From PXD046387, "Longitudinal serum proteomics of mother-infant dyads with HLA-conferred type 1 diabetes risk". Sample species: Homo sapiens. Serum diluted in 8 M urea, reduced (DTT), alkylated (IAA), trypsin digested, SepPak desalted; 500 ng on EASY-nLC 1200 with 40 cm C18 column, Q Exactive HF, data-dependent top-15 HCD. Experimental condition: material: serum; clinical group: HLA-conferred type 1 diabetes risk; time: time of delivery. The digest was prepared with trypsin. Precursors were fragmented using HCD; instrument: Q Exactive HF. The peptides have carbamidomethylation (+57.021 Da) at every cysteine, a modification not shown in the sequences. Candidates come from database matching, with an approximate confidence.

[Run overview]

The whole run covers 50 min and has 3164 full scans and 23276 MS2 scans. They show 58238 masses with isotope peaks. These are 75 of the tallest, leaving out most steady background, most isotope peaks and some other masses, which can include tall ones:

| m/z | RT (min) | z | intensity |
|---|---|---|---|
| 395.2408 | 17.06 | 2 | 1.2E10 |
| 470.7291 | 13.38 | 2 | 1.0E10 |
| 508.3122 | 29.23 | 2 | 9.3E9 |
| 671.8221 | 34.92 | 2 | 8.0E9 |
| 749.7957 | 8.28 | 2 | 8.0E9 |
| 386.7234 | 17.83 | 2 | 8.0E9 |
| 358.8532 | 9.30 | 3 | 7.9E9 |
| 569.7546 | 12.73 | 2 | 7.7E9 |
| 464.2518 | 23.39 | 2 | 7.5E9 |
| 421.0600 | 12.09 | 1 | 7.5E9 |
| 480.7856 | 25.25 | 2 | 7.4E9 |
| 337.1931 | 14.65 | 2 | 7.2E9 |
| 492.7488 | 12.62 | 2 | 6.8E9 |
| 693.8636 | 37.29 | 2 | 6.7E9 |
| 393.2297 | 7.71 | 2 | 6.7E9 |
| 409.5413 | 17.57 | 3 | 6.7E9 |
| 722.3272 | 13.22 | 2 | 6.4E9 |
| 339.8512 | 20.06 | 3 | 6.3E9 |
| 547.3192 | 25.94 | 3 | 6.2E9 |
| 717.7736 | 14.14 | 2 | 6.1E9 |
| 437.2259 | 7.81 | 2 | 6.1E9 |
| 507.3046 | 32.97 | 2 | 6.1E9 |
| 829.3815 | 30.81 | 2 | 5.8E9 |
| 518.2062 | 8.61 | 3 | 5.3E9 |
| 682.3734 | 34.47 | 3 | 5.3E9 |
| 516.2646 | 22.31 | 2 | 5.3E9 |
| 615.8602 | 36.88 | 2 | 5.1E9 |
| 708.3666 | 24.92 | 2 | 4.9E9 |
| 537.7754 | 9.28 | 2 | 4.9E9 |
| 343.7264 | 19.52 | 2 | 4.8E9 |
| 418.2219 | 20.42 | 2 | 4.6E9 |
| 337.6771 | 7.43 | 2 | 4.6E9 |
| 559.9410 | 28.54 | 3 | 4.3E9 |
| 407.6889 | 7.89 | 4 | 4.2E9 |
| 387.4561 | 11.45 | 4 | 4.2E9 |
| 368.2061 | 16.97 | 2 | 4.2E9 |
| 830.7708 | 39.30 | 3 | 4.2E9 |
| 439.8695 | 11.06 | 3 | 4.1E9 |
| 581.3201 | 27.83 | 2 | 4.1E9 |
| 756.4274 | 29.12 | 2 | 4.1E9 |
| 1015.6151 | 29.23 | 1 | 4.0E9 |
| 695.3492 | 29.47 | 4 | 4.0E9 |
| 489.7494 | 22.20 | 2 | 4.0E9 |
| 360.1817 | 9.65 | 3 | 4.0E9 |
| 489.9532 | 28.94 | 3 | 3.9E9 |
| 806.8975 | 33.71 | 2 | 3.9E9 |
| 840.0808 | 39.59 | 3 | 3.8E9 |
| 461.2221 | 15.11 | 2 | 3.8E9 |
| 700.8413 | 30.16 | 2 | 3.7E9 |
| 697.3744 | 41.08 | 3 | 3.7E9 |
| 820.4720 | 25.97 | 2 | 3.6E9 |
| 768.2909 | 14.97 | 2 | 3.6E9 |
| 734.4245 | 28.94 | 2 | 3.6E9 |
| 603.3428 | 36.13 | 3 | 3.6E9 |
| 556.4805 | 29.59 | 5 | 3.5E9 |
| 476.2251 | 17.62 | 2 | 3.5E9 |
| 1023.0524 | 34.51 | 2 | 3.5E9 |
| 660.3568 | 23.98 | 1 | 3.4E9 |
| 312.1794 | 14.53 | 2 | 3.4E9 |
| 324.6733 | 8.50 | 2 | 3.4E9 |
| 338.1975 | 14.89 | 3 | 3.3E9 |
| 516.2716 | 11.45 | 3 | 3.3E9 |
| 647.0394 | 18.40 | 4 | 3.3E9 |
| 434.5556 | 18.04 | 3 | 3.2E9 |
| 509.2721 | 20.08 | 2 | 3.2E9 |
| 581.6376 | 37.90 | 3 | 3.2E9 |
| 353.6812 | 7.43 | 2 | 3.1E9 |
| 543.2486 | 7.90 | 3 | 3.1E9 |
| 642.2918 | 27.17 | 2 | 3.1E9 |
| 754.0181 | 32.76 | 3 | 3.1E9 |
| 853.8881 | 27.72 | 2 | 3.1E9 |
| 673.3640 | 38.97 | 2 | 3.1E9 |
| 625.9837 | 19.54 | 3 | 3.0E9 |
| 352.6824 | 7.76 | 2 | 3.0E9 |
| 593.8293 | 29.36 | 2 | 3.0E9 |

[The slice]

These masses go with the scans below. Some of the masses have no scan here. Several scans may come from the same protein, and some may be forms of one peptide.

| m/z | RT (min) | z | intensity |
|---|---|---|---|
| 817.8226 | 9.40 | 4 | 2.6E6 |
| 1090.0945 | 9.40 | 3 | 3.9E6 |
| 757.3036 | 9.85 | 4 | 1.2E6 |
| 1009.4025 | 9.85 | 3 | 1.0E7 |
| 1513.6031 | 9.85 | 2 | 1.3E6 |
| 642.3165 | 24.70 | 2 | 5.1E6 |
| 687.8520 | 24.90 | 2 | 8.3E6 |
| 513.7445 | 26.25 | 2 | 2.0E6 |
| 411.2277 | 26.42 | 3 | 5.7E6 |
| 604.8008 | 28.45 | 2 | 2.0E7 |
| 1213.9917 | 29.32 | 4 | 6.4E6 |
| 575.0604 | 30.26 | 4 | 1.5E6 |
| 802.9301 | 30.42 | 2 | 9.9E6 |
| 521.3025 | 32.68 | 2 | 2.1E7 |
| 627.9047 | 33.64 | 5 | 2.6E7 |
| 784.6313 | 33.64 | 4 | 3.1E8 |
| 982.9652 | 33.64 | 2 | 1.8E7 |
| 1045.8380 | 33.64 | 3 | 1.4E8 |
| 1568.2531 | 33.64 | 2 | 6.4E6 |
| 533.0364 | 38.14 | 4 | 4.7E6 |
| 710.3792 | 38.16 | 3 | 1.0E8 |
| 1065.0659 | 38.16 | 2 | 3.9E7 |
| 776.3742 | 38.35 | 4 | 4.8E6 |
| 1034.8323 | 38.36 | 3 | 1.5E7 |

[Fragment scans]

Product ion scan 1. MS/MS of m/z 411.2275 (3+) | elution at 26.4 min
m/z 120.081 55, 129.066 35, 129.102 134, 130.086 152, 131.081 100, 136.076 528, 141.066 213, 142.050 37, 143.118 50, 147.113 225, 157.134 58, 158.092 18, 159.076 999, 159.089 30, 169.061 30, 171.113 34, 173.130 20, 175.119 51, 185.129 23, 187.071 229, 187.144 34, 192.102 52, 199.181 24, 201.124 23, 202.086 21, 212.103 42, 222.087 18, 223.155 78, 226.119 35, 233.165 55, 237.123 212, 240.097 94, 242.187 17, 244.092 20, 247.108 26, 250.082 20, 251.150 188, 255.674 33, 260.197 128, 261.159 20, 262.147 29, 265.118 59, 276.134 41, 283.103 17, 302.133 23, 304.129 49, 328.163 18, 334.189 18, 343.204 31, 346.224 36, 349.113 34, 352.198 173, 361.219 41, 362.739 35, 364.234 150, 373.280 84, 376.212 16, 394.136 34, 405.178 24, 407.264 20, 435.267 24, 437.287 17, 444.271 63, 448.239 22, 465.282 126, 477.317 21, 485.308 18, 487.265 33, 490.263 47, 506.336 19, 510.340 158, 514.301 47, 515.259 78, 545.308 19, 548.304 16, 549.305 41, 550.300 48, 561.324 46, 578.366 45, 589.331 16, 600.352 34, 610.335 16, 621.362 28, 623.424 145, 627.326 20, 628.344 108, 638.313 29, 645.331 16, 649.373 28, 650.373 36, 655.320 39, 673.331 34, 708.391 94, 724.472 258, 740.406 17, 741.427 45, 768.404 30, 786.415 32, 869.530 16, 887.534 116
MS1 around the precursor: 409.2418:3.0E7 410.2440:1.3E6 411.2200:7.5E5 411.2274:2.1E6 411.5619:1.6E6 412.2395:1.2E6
Fragment ions: y1+ +K at 147.11, y2+ +I at 260.20, y3+ +I at 373.28, y3++ at 187.14, y4+ +H at 510.34, y4++ at 255.67, y5+ +L at 623.42, y6+ +T at 724.47, y6++ at 362.74, y7+ +Y at 887.53, y7++ at 444.27, b2+ +DA at 187.07, b3+ +G at 244.09, y1-H2O+ at 129.10, y1-NH3+ at 130.09, y2-H2O+ at 242.19, y7-H2O+ at 869.53, y7-H2O++ at 435.27, y9-H2O++ at 514.30, b2-H2O+ at 169.06, a2+ at 159.08, int AG at 129.07, int LH-CO at 223.16, int TY-CO at 237.12, int TY-H2O at 247.11, int LH at 251.15, int TY at 265.12, int TLH-H2O at 334.19, int TLH at 352.20, int LHI at 364.23, int TLHI at 465.28, int LHII at 477.32, int YTLH at 515.26, imm(Y) at 136.08
Ranking:
#1 DAGTYTLHIIK, 99%

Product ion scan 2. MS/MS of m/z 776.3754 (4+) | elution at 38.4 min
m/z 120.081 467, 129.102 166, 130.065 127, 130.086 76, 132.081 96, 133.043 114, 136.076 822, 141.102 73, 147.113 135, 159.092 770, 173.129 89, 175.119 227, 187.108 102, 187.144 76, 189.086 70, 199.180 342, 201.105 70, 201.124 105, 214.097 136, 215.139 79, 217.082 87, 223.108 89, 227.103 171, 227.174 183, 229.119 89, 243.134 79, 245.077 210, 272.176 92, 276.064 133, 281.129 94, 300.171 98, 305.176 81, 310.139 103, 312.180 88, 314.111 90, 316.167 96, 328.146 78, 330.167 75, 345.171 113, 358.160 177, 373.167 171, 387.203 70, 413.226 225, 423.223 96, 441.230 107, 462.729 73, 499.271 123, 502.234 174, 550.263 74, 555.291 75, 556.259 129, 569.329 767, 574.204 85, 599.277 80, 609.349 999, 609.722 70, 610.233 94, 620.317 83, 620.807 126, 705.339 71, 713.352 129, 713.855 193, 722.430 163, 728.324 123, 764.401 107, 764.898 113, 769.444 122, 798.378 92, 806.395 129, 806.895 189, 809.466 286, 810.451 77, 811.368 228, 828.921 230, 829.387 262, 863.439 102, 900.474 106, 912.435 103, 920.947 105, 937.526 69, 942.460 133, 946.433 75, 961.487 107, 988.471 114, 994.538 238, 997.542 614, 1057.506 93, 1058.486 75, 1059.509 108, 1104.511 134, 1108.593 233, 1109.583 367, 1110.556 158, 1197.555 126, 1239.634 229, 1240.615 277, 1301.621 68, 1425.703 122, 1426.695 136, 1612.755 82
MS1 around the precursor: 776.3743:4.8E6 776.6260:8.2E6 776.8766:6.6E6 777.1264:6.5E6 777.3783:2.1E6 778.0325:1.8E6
Fragment ions: y1+ +R at 175.12, y2+ +H at 312.18, y3+ +T at 413.23, y5+ +PV at 609.35, y5++ at 305.18, y6+ +L at 722.43, y7+ +S at 809.47, y8+ +Q at 937.53, y9+ +G at 994.54, y10+ +N at 1108.59, y11+ +M at 1239.63, y11++ at 620.32, y12+ +W at 1425.70, y12++ at 713.35, y13++ +W at 806.40, b2+ +LI at 227.17, b3+ +C at 387.20, b4+ +D at 502.23, b5+ +P at 599.28, b6+ +E at 728.32, b7+ +T at 829.39, b8+ +L at 942.46, b9+ +D at 1057.51, b7-H2O+ at 811.37, b11-H2O+ at 1197.56, a2+ at 199.18, int SL-CO at 173.13, int TL-CO at 187.14, int SL at 201.12, int TL at 215.14, int PE at 227.10, int LD at 229.12, int LW-CO at 272.18, int CD at 276.06, int LW at 300.17, int TLD at 330.17, int WW-CO at 345.17, int WW at 373.17, int SYLW at 550.26, int PETLD at 556.26, imm(C(cam)) at 133.04, imm(Y) at 136.08, imm(W) at 159.09, y12++ isotope at 713.86, y13++ isotope at 806.90, y12+ isotope at 1426.70
Ranking:
#1 LICDPETLDASYLWWMNGQSLPVTHR, 99%

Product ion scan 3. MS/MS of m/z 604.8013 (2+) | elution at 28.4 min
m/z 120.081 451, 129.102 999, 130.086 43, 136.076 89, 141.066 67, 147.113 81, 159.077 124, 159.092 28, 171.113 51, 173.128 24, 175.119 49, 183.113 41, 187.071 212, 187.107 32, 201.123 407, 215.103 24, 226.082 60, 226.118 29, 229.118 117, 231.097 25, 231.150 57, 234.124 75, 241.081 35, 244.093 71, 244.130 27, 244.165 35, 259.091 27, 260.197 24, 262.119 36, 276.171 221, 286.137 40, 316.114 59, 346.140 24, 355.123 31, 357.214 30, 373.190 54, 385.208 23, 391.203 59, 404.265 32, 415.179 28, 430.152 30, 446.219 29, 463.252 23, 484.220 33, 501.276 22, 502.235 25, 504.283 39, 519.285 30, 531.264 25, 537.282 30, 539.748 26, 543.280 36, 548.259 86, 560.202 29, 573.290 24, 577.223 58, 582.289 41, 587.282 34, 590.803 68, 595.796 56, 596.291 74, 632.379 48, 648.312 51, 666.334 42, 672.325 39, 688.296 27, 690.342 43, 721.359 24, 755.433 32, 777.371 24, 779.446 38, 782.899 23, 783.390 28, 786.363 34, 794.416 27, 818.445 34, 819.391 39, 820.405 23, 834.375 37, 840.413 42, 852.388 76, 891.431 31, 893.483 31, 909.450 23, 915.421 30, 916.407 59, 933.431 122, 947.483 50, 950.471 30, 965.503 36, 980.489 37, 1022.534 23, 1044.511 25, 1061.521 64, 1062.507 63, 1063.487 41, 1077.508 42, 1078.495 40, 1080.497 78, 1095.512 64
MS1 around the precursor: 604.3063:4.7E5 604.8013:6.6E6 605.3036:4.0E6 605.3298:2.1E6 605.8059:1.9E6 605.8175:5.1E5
Fragment ions: none made
Ranking: unassigned

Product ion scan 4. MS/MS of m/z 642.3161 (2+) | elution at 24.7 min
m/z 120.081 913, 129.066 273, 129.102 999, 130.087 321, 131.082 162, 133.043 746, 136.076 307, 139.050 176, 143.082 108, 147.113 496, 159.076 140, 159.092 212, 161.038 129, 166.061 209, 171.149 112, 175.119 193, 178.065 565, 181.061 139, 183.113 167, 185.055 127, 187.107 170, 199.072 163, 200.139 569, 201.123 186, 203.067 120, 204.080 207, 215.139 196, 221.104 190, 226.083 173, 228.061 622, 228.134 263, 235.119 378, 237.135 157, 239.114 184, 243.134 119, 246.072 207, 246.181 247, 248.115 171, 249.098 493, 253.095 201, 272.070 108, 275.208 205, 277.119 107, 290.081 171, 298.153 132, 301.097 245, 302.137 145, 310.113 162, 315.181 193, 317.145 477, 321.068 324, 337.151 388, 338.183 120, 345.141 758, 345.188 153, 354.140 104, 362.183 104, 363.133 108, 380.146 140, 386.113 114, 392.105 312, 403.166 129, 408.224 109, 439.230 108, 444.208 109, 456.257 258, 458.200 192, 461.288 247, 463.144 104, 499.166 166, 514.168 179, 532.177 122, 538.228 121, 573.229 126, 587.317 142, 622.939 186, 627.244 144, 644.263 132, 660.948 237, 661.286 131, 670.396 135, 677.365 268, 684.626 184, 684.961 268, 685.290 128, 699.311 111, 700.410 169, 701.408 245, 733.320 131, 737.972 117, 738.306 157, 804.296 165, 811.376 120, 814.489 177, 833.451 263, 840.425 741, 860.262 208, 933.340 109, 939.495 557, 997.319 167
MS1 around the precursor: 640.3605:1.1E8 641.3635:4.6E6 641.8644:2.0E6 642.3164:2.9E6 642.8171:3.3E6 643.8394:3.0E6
Fragment ions: y1+ +K at 147.11, y2+ +K at 275.21, y3+ +W at 461.29, y5+ +TD at 677.37, y6+ +Y at 840.43, y7+ +V at 939.50, b2+ +[Carbamyl]-SD at 246.07, b3+ +V at 345.14, b4+ +V at 444.21, y1-H2O+ at 129.10, y1-NH3+ at 130.09, b2-H2O+ at 228.06, a3+ at 317.15, int YTD at 380.15, imm(Y) at 136.08, imm(W) at 159.09
Ranking:
#1 [Carbamyl]-SDVVYTDWKK, 85%

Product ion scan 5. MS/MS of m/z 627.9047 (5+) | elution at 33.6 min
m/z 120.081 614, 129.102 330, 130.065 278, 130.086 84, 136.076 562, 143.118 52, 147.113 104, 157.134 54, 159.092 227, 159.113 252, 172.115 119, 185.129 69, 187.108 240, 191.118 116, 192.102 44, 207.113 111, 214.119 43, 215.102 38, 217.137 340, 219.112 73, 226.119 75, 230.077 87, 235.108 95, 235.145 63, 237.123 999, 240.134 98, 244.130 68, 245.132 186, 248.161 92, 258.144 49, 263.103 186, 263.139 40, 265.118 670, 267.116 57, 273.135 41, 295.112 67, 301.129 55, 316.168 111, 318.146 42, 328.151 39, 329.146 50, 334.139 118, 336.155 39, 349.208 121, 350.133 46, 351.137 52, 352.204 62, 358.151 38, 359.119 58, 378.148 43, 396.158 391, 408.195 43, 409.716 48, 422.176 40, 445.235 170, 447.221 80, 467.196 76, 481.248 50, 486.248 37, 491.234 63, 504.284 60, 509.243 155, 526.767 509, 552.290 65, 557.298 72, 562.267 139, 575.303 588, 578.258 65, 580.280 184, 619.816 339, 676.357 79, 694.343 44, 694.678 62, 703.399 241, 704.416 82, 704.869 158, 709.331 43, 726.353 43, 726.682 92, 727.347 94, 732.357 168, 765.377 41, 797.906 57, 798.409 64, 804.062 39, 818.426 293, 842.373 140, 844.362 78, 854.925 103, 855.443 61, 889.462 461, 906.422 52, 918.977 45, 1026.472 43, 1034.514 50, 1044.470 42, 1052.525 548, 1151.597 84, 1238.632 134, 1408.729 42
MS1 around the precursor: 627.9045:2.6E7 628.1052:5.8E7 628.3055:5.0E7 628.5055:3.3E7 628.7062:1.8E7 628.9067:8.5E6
Fragment ions: y1+ +K at 147.11, y2+ +T at 248.16, y3+ +T at 349.21, y5+ +PE at 575.30, y6+ +K at 703.40, y6++ at 352.20, y7+ +D at 818.43, y7++ at 409.72, y8+ +A at 889.46, y8++ at 445.24, y9+ +Y at 1052.53, y9++ at 526.77, y10+ +V at 1151.60, y11+ +S at 1238.63, y11++ at 619.82, y12++ +L at 676.36, y13+ +G at 1408.73, y13++ at 704.87, y14++ +W at 797.91, y15++ +N at 854.93, y16++ +K at 918.98, y18+++ +DE at 694.34, y19+++ +N at 732.36, y20+++ +V at 765.38, b2+ +TY at 265.12, b3+ +M at 396.16, b4+ +L at 509.24, b5+ +A at 580.28, b6+ +F at 727.35, b7+ +D at 842.37, y1-H2O+ at 129.10, y1-NH3+ at 130.09, y5-H2O+ at 557.30, y9-H2O+ at 1034.51, b3-H2O+ at 378.15, b4-H2O+ at 491.23, b5-H2O+ at 562.27, b6-H2O+ at 709.33, a2+ at 237.12, a4+ at 481.25, int LA-CO at 157.13, int SV-CO at 159.11, int LA at 185.13, int SV at 187.11, int AF-CO at 191.12, int YA-CO at 207.11, int VN at 214.12, int DV at 215.10, int ML-CO at 217.14, int AF at 219.11, int ND at 230.08, int YA at 235.11, int VY-CO at 235.15, int EK-H2O at 240.13, int DK at 244.13, int ML at 245.13, int EK at 258.14, int FD at 263.10, int VY at 263.14, int YM-CO at 267.12, int NW-CO at 273.14, int YM at 295.11, int NW at 301.13, int MLA at 316.17, int PET at 328.15, int DVN at 329.15, int AFD at 334.14, int YAD at 350.13, int NWG at 358.15, int NDE at 359.12, int YML at 408.20, int LAFD at 447.22, int KNWG at 486.25, imm(F) at 120.08, imm(Y) at 136.08, imm(W) at 159.09, y18+++ isotope at 694.68, y14++ isotope at 798.41
Ranking:
#1 TYMLAFDVNDEKNWGLSVYADKPETTK, 99%

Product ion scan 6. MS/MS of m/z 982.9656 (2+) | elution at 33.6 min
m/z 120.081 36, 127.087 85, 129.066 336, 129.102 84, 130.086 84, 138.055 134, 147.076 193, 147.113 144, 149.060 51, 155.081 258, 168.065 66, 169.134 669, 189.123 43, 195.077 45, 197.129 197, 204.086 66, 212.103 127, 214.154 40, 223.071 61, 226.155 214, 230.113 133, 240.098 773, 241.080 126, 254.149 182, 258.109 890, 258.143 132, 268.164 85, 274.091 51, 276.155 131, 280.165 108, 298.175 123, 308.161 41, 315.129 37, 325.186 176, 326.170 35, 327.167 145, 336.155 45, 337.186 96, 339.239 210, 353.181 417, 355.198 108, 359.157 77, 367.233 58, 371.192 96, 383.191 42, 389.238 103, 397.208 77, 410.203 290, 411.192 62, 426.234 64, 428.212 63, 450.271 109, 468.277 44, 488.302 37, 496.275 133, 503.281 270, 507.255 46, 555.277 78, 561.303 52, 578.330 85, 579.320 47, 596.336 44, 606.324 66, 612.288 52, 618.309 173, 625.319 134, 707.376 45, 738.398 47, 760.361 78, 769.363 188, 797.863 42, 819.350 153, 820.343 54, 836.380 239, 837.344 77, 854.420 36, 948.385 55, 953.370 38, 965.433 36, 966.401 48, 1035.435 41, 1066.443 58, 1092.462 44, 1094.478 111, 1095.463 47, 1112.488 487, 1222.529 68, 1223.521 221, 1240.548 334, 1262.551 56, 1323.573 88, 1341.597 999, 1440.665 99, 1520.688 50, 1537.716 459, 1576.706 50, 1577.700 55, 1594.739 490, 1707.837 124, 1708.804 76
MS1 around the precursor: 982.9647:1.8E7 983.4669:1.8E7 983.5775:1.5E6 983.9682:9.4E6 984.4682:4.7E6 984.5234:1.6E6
Fragment ions: none made
Ranking: unknown

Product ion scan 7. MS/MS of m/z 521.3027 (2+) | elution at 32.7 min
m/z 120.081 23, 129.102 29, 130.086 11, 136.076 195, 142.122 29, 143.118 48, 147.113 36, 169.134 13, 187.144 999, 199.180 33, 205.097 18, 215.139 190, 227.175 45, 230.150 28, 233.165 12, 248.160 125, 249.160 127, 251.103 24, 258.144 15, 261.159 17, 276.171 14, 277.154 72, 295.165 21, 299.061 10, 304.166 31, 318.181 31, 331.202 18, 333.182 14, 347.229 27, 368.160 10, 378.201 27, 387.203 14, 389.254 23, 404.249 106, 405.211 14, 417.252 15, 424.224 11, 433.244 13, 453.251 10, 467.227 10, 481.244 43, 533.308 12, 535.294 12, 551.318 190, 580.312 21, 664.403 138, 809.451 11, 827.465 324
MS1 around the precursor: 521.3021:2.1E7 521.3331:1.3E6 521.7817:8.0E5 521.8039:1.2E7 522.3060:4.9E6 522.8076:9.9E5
Fragment ions: y1+ +K at 147.11, y2+ +T at 248.16, y3+ +V at 347.23, y4+ +G at 404.25, y5+ +F at 551.32, y6+ +L at 664.40, y7+ +Y at 827.47, b2+ +TL at 215.14, b3+ +Y at 378.20, y1-H2O+ at 129.10, y1-NH3+ at 130.09, y2-H2O+ at 230.15, y5-H2O+ at 533.31, y7-H2O+ at 809.45, a2+ at 187.14, int FG at 205.10, int LF-CO at 233.17, int LY-CO at 249.16, int GVT at 258.14, int LF at 261.16, int LY at 277.15, int FGV at 304.17, int LFG at 318.18, int FGVT at 405.21, int LFGV at 417.25, int YLF at 424.22, int YLFG at 481.24, imm(F) at 120.08, imm(Y) at 136.08
Ranking:
#1 TLYLFGVTK, 99%

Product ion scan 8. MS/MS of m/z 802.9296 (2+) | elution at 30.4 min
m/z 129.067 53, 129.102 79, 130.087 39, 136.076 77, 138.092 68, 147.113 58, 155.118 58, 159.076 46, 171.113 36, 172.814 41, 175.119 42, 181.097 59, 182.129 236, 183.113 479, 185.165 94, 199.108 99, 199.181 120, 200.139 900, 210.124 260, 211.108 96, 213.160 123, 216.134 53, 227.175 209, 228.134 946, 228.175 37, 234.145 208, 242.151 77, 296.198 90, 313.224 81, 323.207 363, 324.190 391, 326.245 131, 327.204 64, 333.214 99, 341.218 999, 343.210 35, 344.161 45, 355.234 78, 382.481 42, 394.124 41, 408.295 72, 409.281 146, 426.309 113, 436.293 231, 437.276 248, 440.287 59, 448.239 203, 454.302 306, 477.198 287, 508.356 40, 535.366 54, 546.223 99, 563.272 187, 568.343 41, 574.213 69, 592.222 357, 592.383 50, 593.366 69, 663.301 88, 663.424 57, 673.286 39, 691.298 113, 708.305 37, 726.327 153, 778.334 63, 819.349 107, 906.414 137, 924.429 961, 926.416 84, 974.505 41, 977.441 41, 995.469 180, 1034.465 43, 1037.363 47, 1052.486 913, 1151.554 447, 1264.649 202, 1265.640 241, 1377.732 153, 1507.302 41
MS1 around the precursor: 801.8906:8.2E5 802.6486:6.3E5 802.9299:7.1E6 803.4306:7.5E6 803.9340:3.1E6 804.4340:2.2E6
Fragment ions: y1+ +K at 147.11, y2+ +S at 234.15, y3+ +V at 333.21, y4+ +D at 448.24, y5+ +D at 563.27, y6+ +Y at 726.33, y8+ +PT at 924.43, y9+ +A at 995.47, y10+ +G at 1052.49, y11+ +V at 1151.55, y12+ +L at 1264.65, y13+ +L at 1377.73, b2+ +QV at 228.13, b3+ +L at 341.22, b4+ +L at 454.30, y1-H2O+ at 129.10, y1-NH3+ at 130.09, y2-H2O+ at 216.13, y8-H2O+ at 906.41, y10-H2O+ at 1034.47, b2-H2O+ at 210.12, b2-NH3+ at 211.11, b3-H2O+ at 323.21, b3-NH3+ at 324.19, b4-H2O+ at 436.29, b4-NH3+ at 437.28, b5-H2O+ at 535.37, b6-H2O+ at 592.38, b6-NH3+ at 593.37, b7-H2O+ at 663.42, a2+ at 200.14, a3+ at 313.22, a4+ at 426.31, int GA at 129.07, int PT-CO at 171.11, int PT-H2O at 181.10, int VL-CO at 185.17, int PT at 199.11, int LL-CO at 199.18, int VL at 213.16, int LL at 227.18, int VLL at 326.25, int YDD at 394.12, int PTYD at 477.20, int PTYDD at 592.22, int PTYDDV at 691.30, imm(Y) at 136.08
Ranking:
#1 QVLLVGAPTYDDVSK, 99%

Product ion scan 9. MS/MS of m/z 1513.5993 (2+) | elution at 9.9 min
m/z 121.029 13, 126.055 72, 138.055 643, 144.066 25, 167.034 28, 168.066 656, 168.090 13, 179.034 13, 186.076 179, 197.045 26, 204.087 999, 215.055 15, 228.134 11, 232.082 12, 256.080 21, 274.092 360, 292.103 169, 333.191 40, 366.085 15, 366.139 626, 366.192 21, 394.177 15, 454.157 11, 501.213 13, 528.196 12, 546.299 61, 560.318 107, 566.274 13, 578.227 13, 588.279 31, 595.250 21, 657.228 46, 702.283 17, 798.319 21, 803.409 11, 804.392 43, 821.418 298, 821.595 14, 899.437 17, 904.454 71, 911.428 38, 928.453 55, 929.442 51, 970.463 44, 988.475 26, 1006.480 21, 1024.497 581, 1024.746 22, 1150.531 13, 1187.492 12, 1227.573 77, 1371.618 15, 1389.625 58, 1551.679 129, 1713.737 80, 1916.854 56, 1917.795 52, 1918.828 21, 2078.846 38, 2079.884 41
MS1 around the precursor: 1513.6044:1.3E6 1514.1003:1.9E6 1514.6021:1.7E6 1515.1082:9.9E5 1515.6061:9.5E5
Fragment ions: y3+ +CSK at 394.18, y5+ +SN at 595.25, b5+ at 588.28, y5-NH3+ at 578.23, HexNAc fragment at 138.06, HexNAc fragment at 144.07, HexNAc-2H2O at 168.07, HexNAc-H2O at 186.08, HexNAc at 204.09, NeuAc-H2O at 274.09, NeuAc at 292.10, HexHexNAc at 366.14, Hex2HexNAc at 528.20, HexHexNAcNeuAc at 657.23, Y0+ at 821.42, Y1+ at 1024.50, Y2+ at 1227.57, Y3+ at 1389.63, Y4+ at 1551.68, Y5+ at 1713.74
Ranking:
#1 LISN[Glycan:HexNAc4Hex5NeuAc2]CSK, 90%

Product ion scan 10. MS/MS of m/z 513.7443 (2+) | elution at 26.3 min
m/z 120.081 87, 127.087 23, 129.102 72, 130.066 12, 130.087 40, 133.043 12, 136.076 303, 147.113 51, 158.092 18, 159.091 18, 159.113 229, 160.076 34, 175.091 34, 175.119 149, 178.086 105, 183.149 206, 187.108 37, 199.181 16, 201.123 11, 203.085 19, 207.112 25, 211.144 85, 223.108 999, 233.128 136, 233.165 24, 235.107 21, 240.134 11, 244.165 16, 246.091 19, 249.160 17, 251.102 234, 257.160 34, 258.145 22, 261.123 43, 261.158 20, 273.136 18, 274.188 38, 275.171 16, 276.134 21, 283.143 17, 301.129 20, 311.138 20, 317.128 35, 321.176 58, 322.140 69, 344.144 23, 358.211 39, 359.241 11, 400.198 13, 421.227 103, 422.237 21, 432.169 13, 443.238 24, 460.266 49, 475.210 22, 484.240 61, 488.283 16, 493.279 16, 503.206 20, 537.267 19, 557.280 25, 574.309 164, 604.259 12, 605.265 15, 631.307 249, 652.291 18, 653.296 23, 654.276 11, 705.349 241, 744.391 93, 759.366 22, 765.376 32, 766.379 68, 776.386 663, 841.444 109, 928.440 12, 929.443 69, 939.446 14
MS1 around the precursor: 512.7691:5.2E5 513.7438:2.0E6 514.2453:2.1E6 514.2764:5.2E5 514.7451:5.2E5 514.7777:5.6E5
Fragment ions: y1+ +R at 175.12, y2+ +V at 274.19, y3+ +W at 460.27, y4+ +N at 574.31, y5+ +M at 705.35, y6+ +A at 776.39, y7+ +Y at 939.45, b2+ +SY at 251.10, b3+ +A at 322.14, y1-NH3+ at 158.09, y2-NH3+ at 257.16, y3-NH3+ at 443.24, y4-NH3+ at 557.28, y6-NH3+ at 759.37, a2+ at 223.11, int AM-CO at 175.09, int AM at 203.09, int YA-CO at 207.11, int YA at 235.11, int MN at 246.09, int NW-CO at 273.14, int NW at 301.13, int AMN at 317.13, int NWV at 400.20, int MNW at 432.17, int AMNW at 503.21, imm(Y) at 136.08, imm(W) at 159.09
Ranking:
#1 SYAMNWVR, 99%

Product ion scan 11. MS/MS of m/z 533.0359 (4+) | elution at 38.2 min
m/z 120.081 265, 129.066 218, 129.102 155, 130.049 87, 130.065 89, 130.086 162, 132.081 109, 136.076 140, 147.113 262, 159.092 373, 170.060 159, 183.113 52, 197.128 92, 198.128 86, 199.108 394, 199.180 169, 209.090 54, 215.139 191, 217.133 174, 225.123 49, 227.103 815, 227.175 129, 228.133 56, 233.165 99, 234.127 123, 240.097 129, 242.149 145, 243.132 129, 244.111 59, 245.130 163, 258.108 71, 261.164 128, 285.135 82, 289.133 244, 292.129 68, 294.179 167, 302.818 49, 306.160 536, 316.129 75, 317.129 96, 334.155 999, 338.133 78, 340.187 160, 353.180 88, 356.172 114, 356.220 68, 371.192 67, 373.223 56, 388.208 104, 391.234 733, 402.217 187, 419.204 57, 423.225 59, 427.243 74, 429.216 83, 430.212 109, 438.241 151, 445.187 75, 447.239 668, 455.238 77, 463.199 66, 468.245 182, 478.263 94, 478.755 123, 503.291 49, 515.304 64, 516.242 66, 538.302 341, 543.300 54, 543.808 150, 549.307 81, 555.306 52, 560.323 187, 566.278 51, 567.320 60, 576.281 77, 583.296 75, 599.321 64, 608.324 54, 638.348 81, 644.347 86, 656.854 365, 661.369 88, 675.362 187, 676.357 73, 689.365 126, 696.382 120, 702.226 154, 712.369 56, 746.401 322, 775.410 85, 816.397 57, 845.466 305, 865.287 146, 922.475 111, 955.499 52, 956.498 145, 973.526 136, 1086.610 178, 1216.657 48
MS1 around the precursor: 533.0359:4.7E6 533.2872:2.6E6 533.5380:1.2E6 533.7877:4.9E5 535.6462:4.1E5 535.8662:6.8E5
Fragment ions: y1+ +K at 147.11, y2+ +F at 294.18, y3+ +P at 391.23, y4+ +F at 538.30, y5+ +H at 675.36, y6+ +A at 746.40, y7+ +V at 845.47, y8+ +Q at 973.53, y9+ +I at 1086.61, y9++ at 543.81, y10++ +E at 608.32, y11++ +P at 656.85, y11+++ at 438.24, b2+ +WF at 334.16, b3+ +L at 447.24, b4+ +L at 560.32, b5+ +E at 689.37, y1-H2O+ at 129.10, y1-NH3+ at 130.09, y3-H2O+ at 373.22, y8-NH3+ at 956.50, y8-NH3++ at 478.76, y12-NH3++ at 712.37, a2+ at 306.16, a5+ at 661.37, int PE-CO at 199.11, int LL-CO at 199.18, int PE-H2O at 209.09, int LE-CO at 215.14, int FP-CO at 217.13, int LE-H2O at 225.12, int PE at 227.10, int LL at 227.18, int QV at 228.13, int EQ-H2O at 240.10, int IQ at 242.15, int LE at 243.13, int FP at 245.13, int EQ at 258.11, int HF at 285.14, int PEI at 340.19, int LEQ-H2O at 353.18, int AHF at 356.17, int LLE at 356.22, int LEQ at 371.19, int VAHF at 455.24, int LEQP at 468.25, int PEIQVA at 638.35, imm(F) at 120.08, imm(W) at 159.09
Ranking:
#1 WFLLEQPEIQVAHFPFK, 99%

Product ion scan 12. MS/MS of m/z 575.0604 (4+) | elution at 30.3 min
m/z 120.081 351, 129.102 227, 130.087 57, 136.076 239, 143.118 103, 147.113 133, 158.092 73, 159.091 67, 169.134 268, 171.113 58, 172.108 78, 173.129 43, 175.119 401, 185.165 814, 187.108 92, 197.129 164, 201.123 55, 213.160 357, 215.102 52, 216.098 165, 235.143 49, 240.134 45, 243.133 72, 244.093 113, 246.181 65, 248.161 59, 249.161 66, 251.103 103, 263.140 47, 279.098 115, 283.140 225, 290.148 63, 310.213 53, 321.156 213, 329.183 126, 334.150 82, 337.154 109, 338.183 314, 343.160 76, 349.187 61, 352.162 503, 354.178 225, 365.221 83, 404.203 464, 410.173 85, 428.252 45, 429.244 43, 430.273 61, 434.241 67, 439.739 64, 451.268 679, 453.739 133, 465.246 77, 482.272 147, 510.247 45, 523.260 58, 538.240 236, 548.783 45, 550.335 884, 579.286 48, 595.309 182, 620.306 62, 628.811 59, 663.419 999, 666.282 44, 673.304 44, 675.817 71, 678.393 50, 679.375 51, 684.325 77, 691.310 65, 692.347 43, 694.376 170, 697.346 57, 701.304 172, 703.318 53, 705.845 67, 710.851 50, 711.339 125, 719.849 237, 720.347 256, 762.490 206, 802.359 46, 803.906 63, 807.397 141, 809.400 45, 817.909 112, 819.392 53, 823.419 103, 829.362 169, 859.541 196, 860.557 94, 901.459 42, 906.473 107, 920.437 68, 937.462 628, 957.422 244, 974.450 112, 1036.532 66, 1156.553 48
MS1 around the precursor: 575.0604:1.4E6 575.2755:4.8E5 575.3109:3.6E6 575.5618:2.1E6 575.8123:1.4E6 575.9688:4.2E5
Fragment ions: y1+ +R at 175.12, y2+ +Y at 338.18, y3+ +I at 451.27, y4+ +V at 550.34, y5+ +L at 663.42, y6+ +V at 762.49, y7+ +P at 859.54, y7++ at 430.27, b2+ +N[Deamidated]V at 215.10, b3+ +H at 352.16, b4+ +W at 538.24, b5+ +Y at 701.30, b6+ +Q at 829.36, b7+ +Q at 957.42, b10++ +KPG at 620.31, b11++ +Q at 684.33, b12++ +A at 719.85, b14++ +PV at 817.91, y1-NH3+ at 158.09, y2-NH3+ at 321.16, y3-NH3+ at 434.24, b3-H2O+ at 334.15, b11-NH3++ at 675.82, b12-NH3++ at 711.34, b14-NH3++ at 809.40, a2+ at 187.11, a4+ at 510.25, int PV-CO at 169.13, int VL-CO at 185.17, int PV at 197.13, int VL at 213.16, int PGQ at 283.14, int PVL at 310.21, int PGQA at 354.18, int QQKP at 482.27, imm(Y) at 136.08, imm(W) at 159.09, b12++ isotope at 720.35
Ranking:
#1 N[Deamidated]VHWYQQKPGQAPVLVIYR, 98%

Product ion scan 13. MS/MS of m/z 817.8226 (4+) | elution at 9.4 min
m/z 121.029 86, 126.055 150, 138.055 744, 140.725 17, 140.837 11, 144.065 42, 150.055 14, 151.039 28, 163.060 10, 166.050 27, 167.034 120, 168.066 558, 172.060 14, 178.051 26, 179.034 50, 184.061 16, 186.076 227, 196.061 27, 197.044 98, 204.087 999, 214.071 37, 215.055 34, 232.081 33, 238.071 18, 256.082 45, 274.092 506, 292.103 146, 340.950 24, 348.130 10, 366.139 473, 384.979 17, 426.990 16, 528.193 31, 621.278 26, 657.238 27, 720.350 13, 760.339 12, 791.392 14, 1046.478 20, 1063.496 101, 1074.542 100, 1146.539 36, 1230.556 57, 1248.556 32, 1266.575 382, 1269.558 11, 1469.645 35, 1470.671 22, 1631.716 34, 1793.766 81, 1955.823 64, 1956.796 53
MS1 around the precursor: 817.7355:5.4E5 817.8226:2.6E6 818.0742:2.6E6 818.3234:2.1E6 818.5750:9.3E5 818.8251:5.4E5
Fragment ions: y5+ at 621.28, y6+ +V at 720.35, y7+ +A at 791.39, HexNAc fragment at 138.06, HexNAc fragment at 144.07, HexNAc-2H2O at 168.07, HexNAc-H2O at 186.08, HexNAc at 204.09, NeuAc-H2O at 274.09, NeuAc at 292.10, HexHexNAc at 366.14, Hex2HexNAc at 528.19, HexHexNAcNeuAc at 657.24, Y0+ at 1063.50, Y1+ at 1266.58, Y2+ at 1469.65, Y3+ at 1631.72, Y4+ at 1793.77, Y5+ at 1955.82
Ranking:
#1 N[Glycan:HexNAc4Hex5NeuAc2]GTAVCATNR, 90%

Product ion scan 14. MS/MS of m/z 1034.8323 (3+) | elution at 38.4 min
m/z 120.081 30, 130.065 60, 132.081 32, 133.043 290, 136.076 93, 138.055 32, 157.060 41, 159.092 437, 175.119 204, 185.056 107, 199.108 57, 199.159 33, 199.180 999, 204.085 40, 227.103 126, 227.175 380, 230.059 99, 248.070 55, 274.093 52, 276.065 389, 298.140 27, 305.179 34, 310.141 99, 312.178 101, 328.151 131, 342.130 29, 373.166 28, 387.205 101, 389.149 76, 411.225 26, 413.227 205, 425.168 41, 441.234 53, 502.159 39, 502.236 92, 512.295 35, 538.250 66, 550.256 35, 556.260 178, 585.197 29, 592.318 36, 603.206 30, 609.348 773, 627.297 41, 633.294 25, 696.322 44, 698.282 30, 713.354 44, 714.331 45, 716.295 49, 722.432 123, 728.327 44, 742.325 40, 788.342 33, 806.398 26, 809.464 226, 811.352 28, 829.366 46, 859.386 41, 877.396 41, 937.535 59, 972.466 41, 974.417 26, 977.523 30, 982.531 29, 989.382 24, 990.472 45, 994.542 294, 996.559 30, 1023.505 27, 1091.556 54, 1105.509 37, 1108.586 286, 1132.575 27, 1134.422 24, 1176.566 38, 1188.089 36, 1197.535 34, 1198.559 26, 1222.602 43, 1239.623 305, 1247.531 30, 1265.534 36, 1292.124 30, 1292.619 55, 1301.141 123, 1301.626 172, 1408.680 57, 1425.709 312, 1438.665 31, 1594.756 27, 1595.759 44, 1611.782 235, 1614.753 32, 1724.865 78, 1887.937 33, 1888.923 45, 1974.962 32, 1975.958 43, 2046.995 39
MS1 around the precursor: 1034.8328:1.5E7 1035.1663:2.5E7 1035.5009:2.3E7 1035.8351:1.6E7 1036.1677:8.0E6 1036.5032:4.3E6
The same neutral mass as scan 2, at another charge and at about the same time. Recurring here: scan 2's y7+, y8+, y9+, y10+, y11+, y12+, y12++ and y13++.
Fragment ions: y1+ +R at 175.12, y2+ +H at 312.18, y3+ +T at 413.23, y4+ +V at 512.30, y5+ +P at 609.35, y5++ at 305.18, y6+ +L at 722.43, y7+ +S at 809.46, y8+ +Q at 937.54, y9+ +G at 994.54, y10+ +N at 1108.59, y11+ +M at 1239.62, y12+ +W at 1425.71, y12++ at 713.35, y13+ +W at 1611.78, y13++ at 806.40, y14+ +L at 1724.87, y15+ +Y at 1887.94, y16+ +S at 1974.96, y17++ +A at 1023.51, y20++ +TLD at 1188.09, y22++ +PE at 1301.14, y24++ +CD at 1438.67, b2+ +LI at 227.18, b3+ +C at 387.21, b4+ +D at 502.24, b6+ +PE at 728.33, b7+ +T at 829.37, y5-NH3+ at 592.32, y9-NH3+ at 977.52, y10-NH3+ at 1091.56, y11-NH3+ at 1222.60, y12-NH3+ at 1408.68, y13-NH3+ at 1594.76, y22-H2O++ at 1292.12, y22-NH3++ at 1292.62, b11-H2O+ at 1197.54, a2+ at 199.18, int PE-CO at 199.11, int PE at 227.10, int CD-CO at 248.07, int CD at 276.07, int PET-H2O at 310.14, int PET at 328.15, int DPE at 342.13, int WW at 373.17, int ICD at 389.15, int PETL at 441.23, int CDPE at 502.16, int PETLD at 556.26, int PETLDA at 627.30, imm(C(cam)) at 133.04, imm(Y) at 136.08, imm(W) at 159.09, y13-NH3+ isotope at 1595.76, y16+ isotope at 1975.96
Ranking:
#1 LICDPETLDASYLWWMNGQSLPVTHR, 99%

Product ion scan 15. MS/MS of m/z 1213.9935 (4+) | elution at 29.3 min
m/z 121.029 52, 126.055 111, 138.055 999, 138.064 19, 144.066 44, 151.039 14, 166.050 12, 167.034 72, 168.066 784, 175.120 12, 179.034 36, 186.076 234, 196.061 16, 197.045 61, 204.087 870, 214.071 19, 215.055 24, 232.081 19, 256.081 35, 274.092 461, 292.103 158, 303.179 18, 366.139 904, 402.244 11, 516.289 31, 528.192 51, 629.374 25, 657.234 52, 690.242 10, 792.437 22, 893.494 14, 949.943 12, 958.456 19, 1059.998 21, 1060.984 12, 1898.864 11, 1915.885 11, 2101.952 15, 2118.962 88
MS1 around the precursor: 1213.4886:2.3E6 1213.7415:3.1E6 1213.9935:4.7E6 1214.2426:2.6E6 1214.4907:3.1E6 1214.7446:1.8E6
Fragment ions: y1+ +R at 175.12, y2+ +Q at 303.18, y3+ +V at 402.24, y4+ +N at 516.29, y5+ +L at 629.37, y6+ +Y at 792.44, y7+ +T at 893.49, HexNAc fragment at 138.06, HexNAc fragment at 144.07, HexNAc-2H2O at 168.07, HexNAc-H2O at 186.08, HexNAc at 204.09, NeuAc-H2O at 274.09, NeuAc at 292.10, HexHexNAc at 366.14, Hex2HexNAc at 528.19, HexHexNAcNeuAc at 657.23, Y0++ at 958.46, Y1++ at 1060.00, Y0+ at 1915.89, Y1+ at 2118.96
Ranking:
#1 QDQCIYN[Glycan:HexNAc6Hex7NeuAc2]TTYLNVQR at M+2, 90%

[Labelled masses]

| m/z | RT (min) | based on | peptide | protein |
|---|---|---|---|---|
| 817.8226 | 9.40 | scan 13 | N[Glycan:HexNAc4Hex5NeuAc2]GTAVCATNR | CFI |
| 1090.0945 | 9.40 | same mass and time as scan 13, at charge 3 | N[Glycan:HexNAc4Hex5NeuAc2]GTAVCATNR | CFI |
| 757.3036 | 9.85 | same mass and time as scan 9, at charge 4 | LISN[Glycan:HexNAc4Hex5NeuAc2]CSK | CFI (or a close relative) |
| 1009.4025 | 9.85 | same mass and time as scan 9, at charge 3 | LISN[Glycan:HexNAc4Hex5NeuAc2]CSK | CFI (or a close relative) |
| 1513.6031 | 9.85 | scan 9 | LISN[Glycan:HexNAc4Hex5NeuAc2]CSK | CFI (or a close relative) |
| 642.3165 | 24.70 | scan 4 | [Carbamyl]-SDVVYTDWKK | ORM1 |
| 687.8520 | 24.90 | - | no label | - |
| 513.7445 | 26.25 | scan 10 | SYAMNWVR | IGHV7-4-1 |
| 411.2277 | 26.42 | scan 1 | DAGTYTLHIIK | PSG9 |
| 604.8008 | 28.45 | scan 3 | no label | - |
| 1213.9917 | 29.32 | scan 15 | QDQCIYN[Glycan:HexNAc6Hex7NeuAc2]TTYLNVQR at M+2 | ORM1 |
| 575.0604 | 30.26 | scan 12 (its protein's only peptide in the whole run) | N[Deamidated]VHWYQQKPGQAPVLVIYR | IGLV3-9 (rests on one peptide) |
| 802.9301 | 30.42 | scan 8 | QVLLVGAPTYDDVSK | GPLD1 |
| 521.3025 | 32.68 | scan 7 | TLYLFGVTK | PSG9 (or a close relative) |
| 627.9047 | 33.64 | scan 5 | TYMLAFDVNDEKNWGLSVYADKPETTK | ORM1 |
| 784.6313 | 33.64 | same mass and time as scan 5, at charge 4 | TYMLAFDVNDEKNWGLSVYADKPETTK | ORM1 |
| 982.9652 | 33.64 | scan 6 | no label | - |
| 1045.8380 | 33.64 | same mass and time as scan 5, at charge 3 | TYMLAFDVNDEKNWGLSVYADKPETTK | ORM1 |
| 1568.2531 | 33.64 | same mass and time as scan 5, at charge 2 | TYMLAFDVNDEKNWGLSVYADKPETTK | ORM1 |
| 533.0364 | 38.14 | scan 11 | WFLLEQPEIQVAHFPFK | SERPINF2 |
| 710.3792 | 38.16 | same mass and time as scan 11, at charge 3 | WFLLEQPEIQVAHFPFK | SERPINF2 |
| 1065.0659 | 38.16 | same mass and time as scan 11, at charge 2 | WFLLEQPEIQVAHFPFK | SERPINF2 |
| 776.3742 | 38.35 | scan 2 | LICDPETLDASYLWWMNGQSLPVTHR | PSG9 |
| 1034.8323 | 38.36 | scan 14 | LICDPETLDASYLWWMNGQSLPVTHR | PSG9 |

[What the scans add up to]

- Scans 1, 2, 7 and 14: 3 peptides of Pregnancy-specific beta-1-glycoprotein 9 (PSG9, Q00887). These scans cover residues 116-126, 167-192 and 201-209 of its 426 residues. 1 of the peptides could also come from a close relative.
- Scans 4, 5 and 15: 3 peptides of Alpha-1-acid glycoprotein 1 (ORM1, P02763). These scans cover residues 87-101, 127-153 and 171-180 of its 201 residues.
- Scans 9 and 13: 2 peptides of Complement factor I (CFI, P05156). These scans cover residues 70-79 and 491-497 of its 583 residues. 1 of the peptides could also come from a close relative.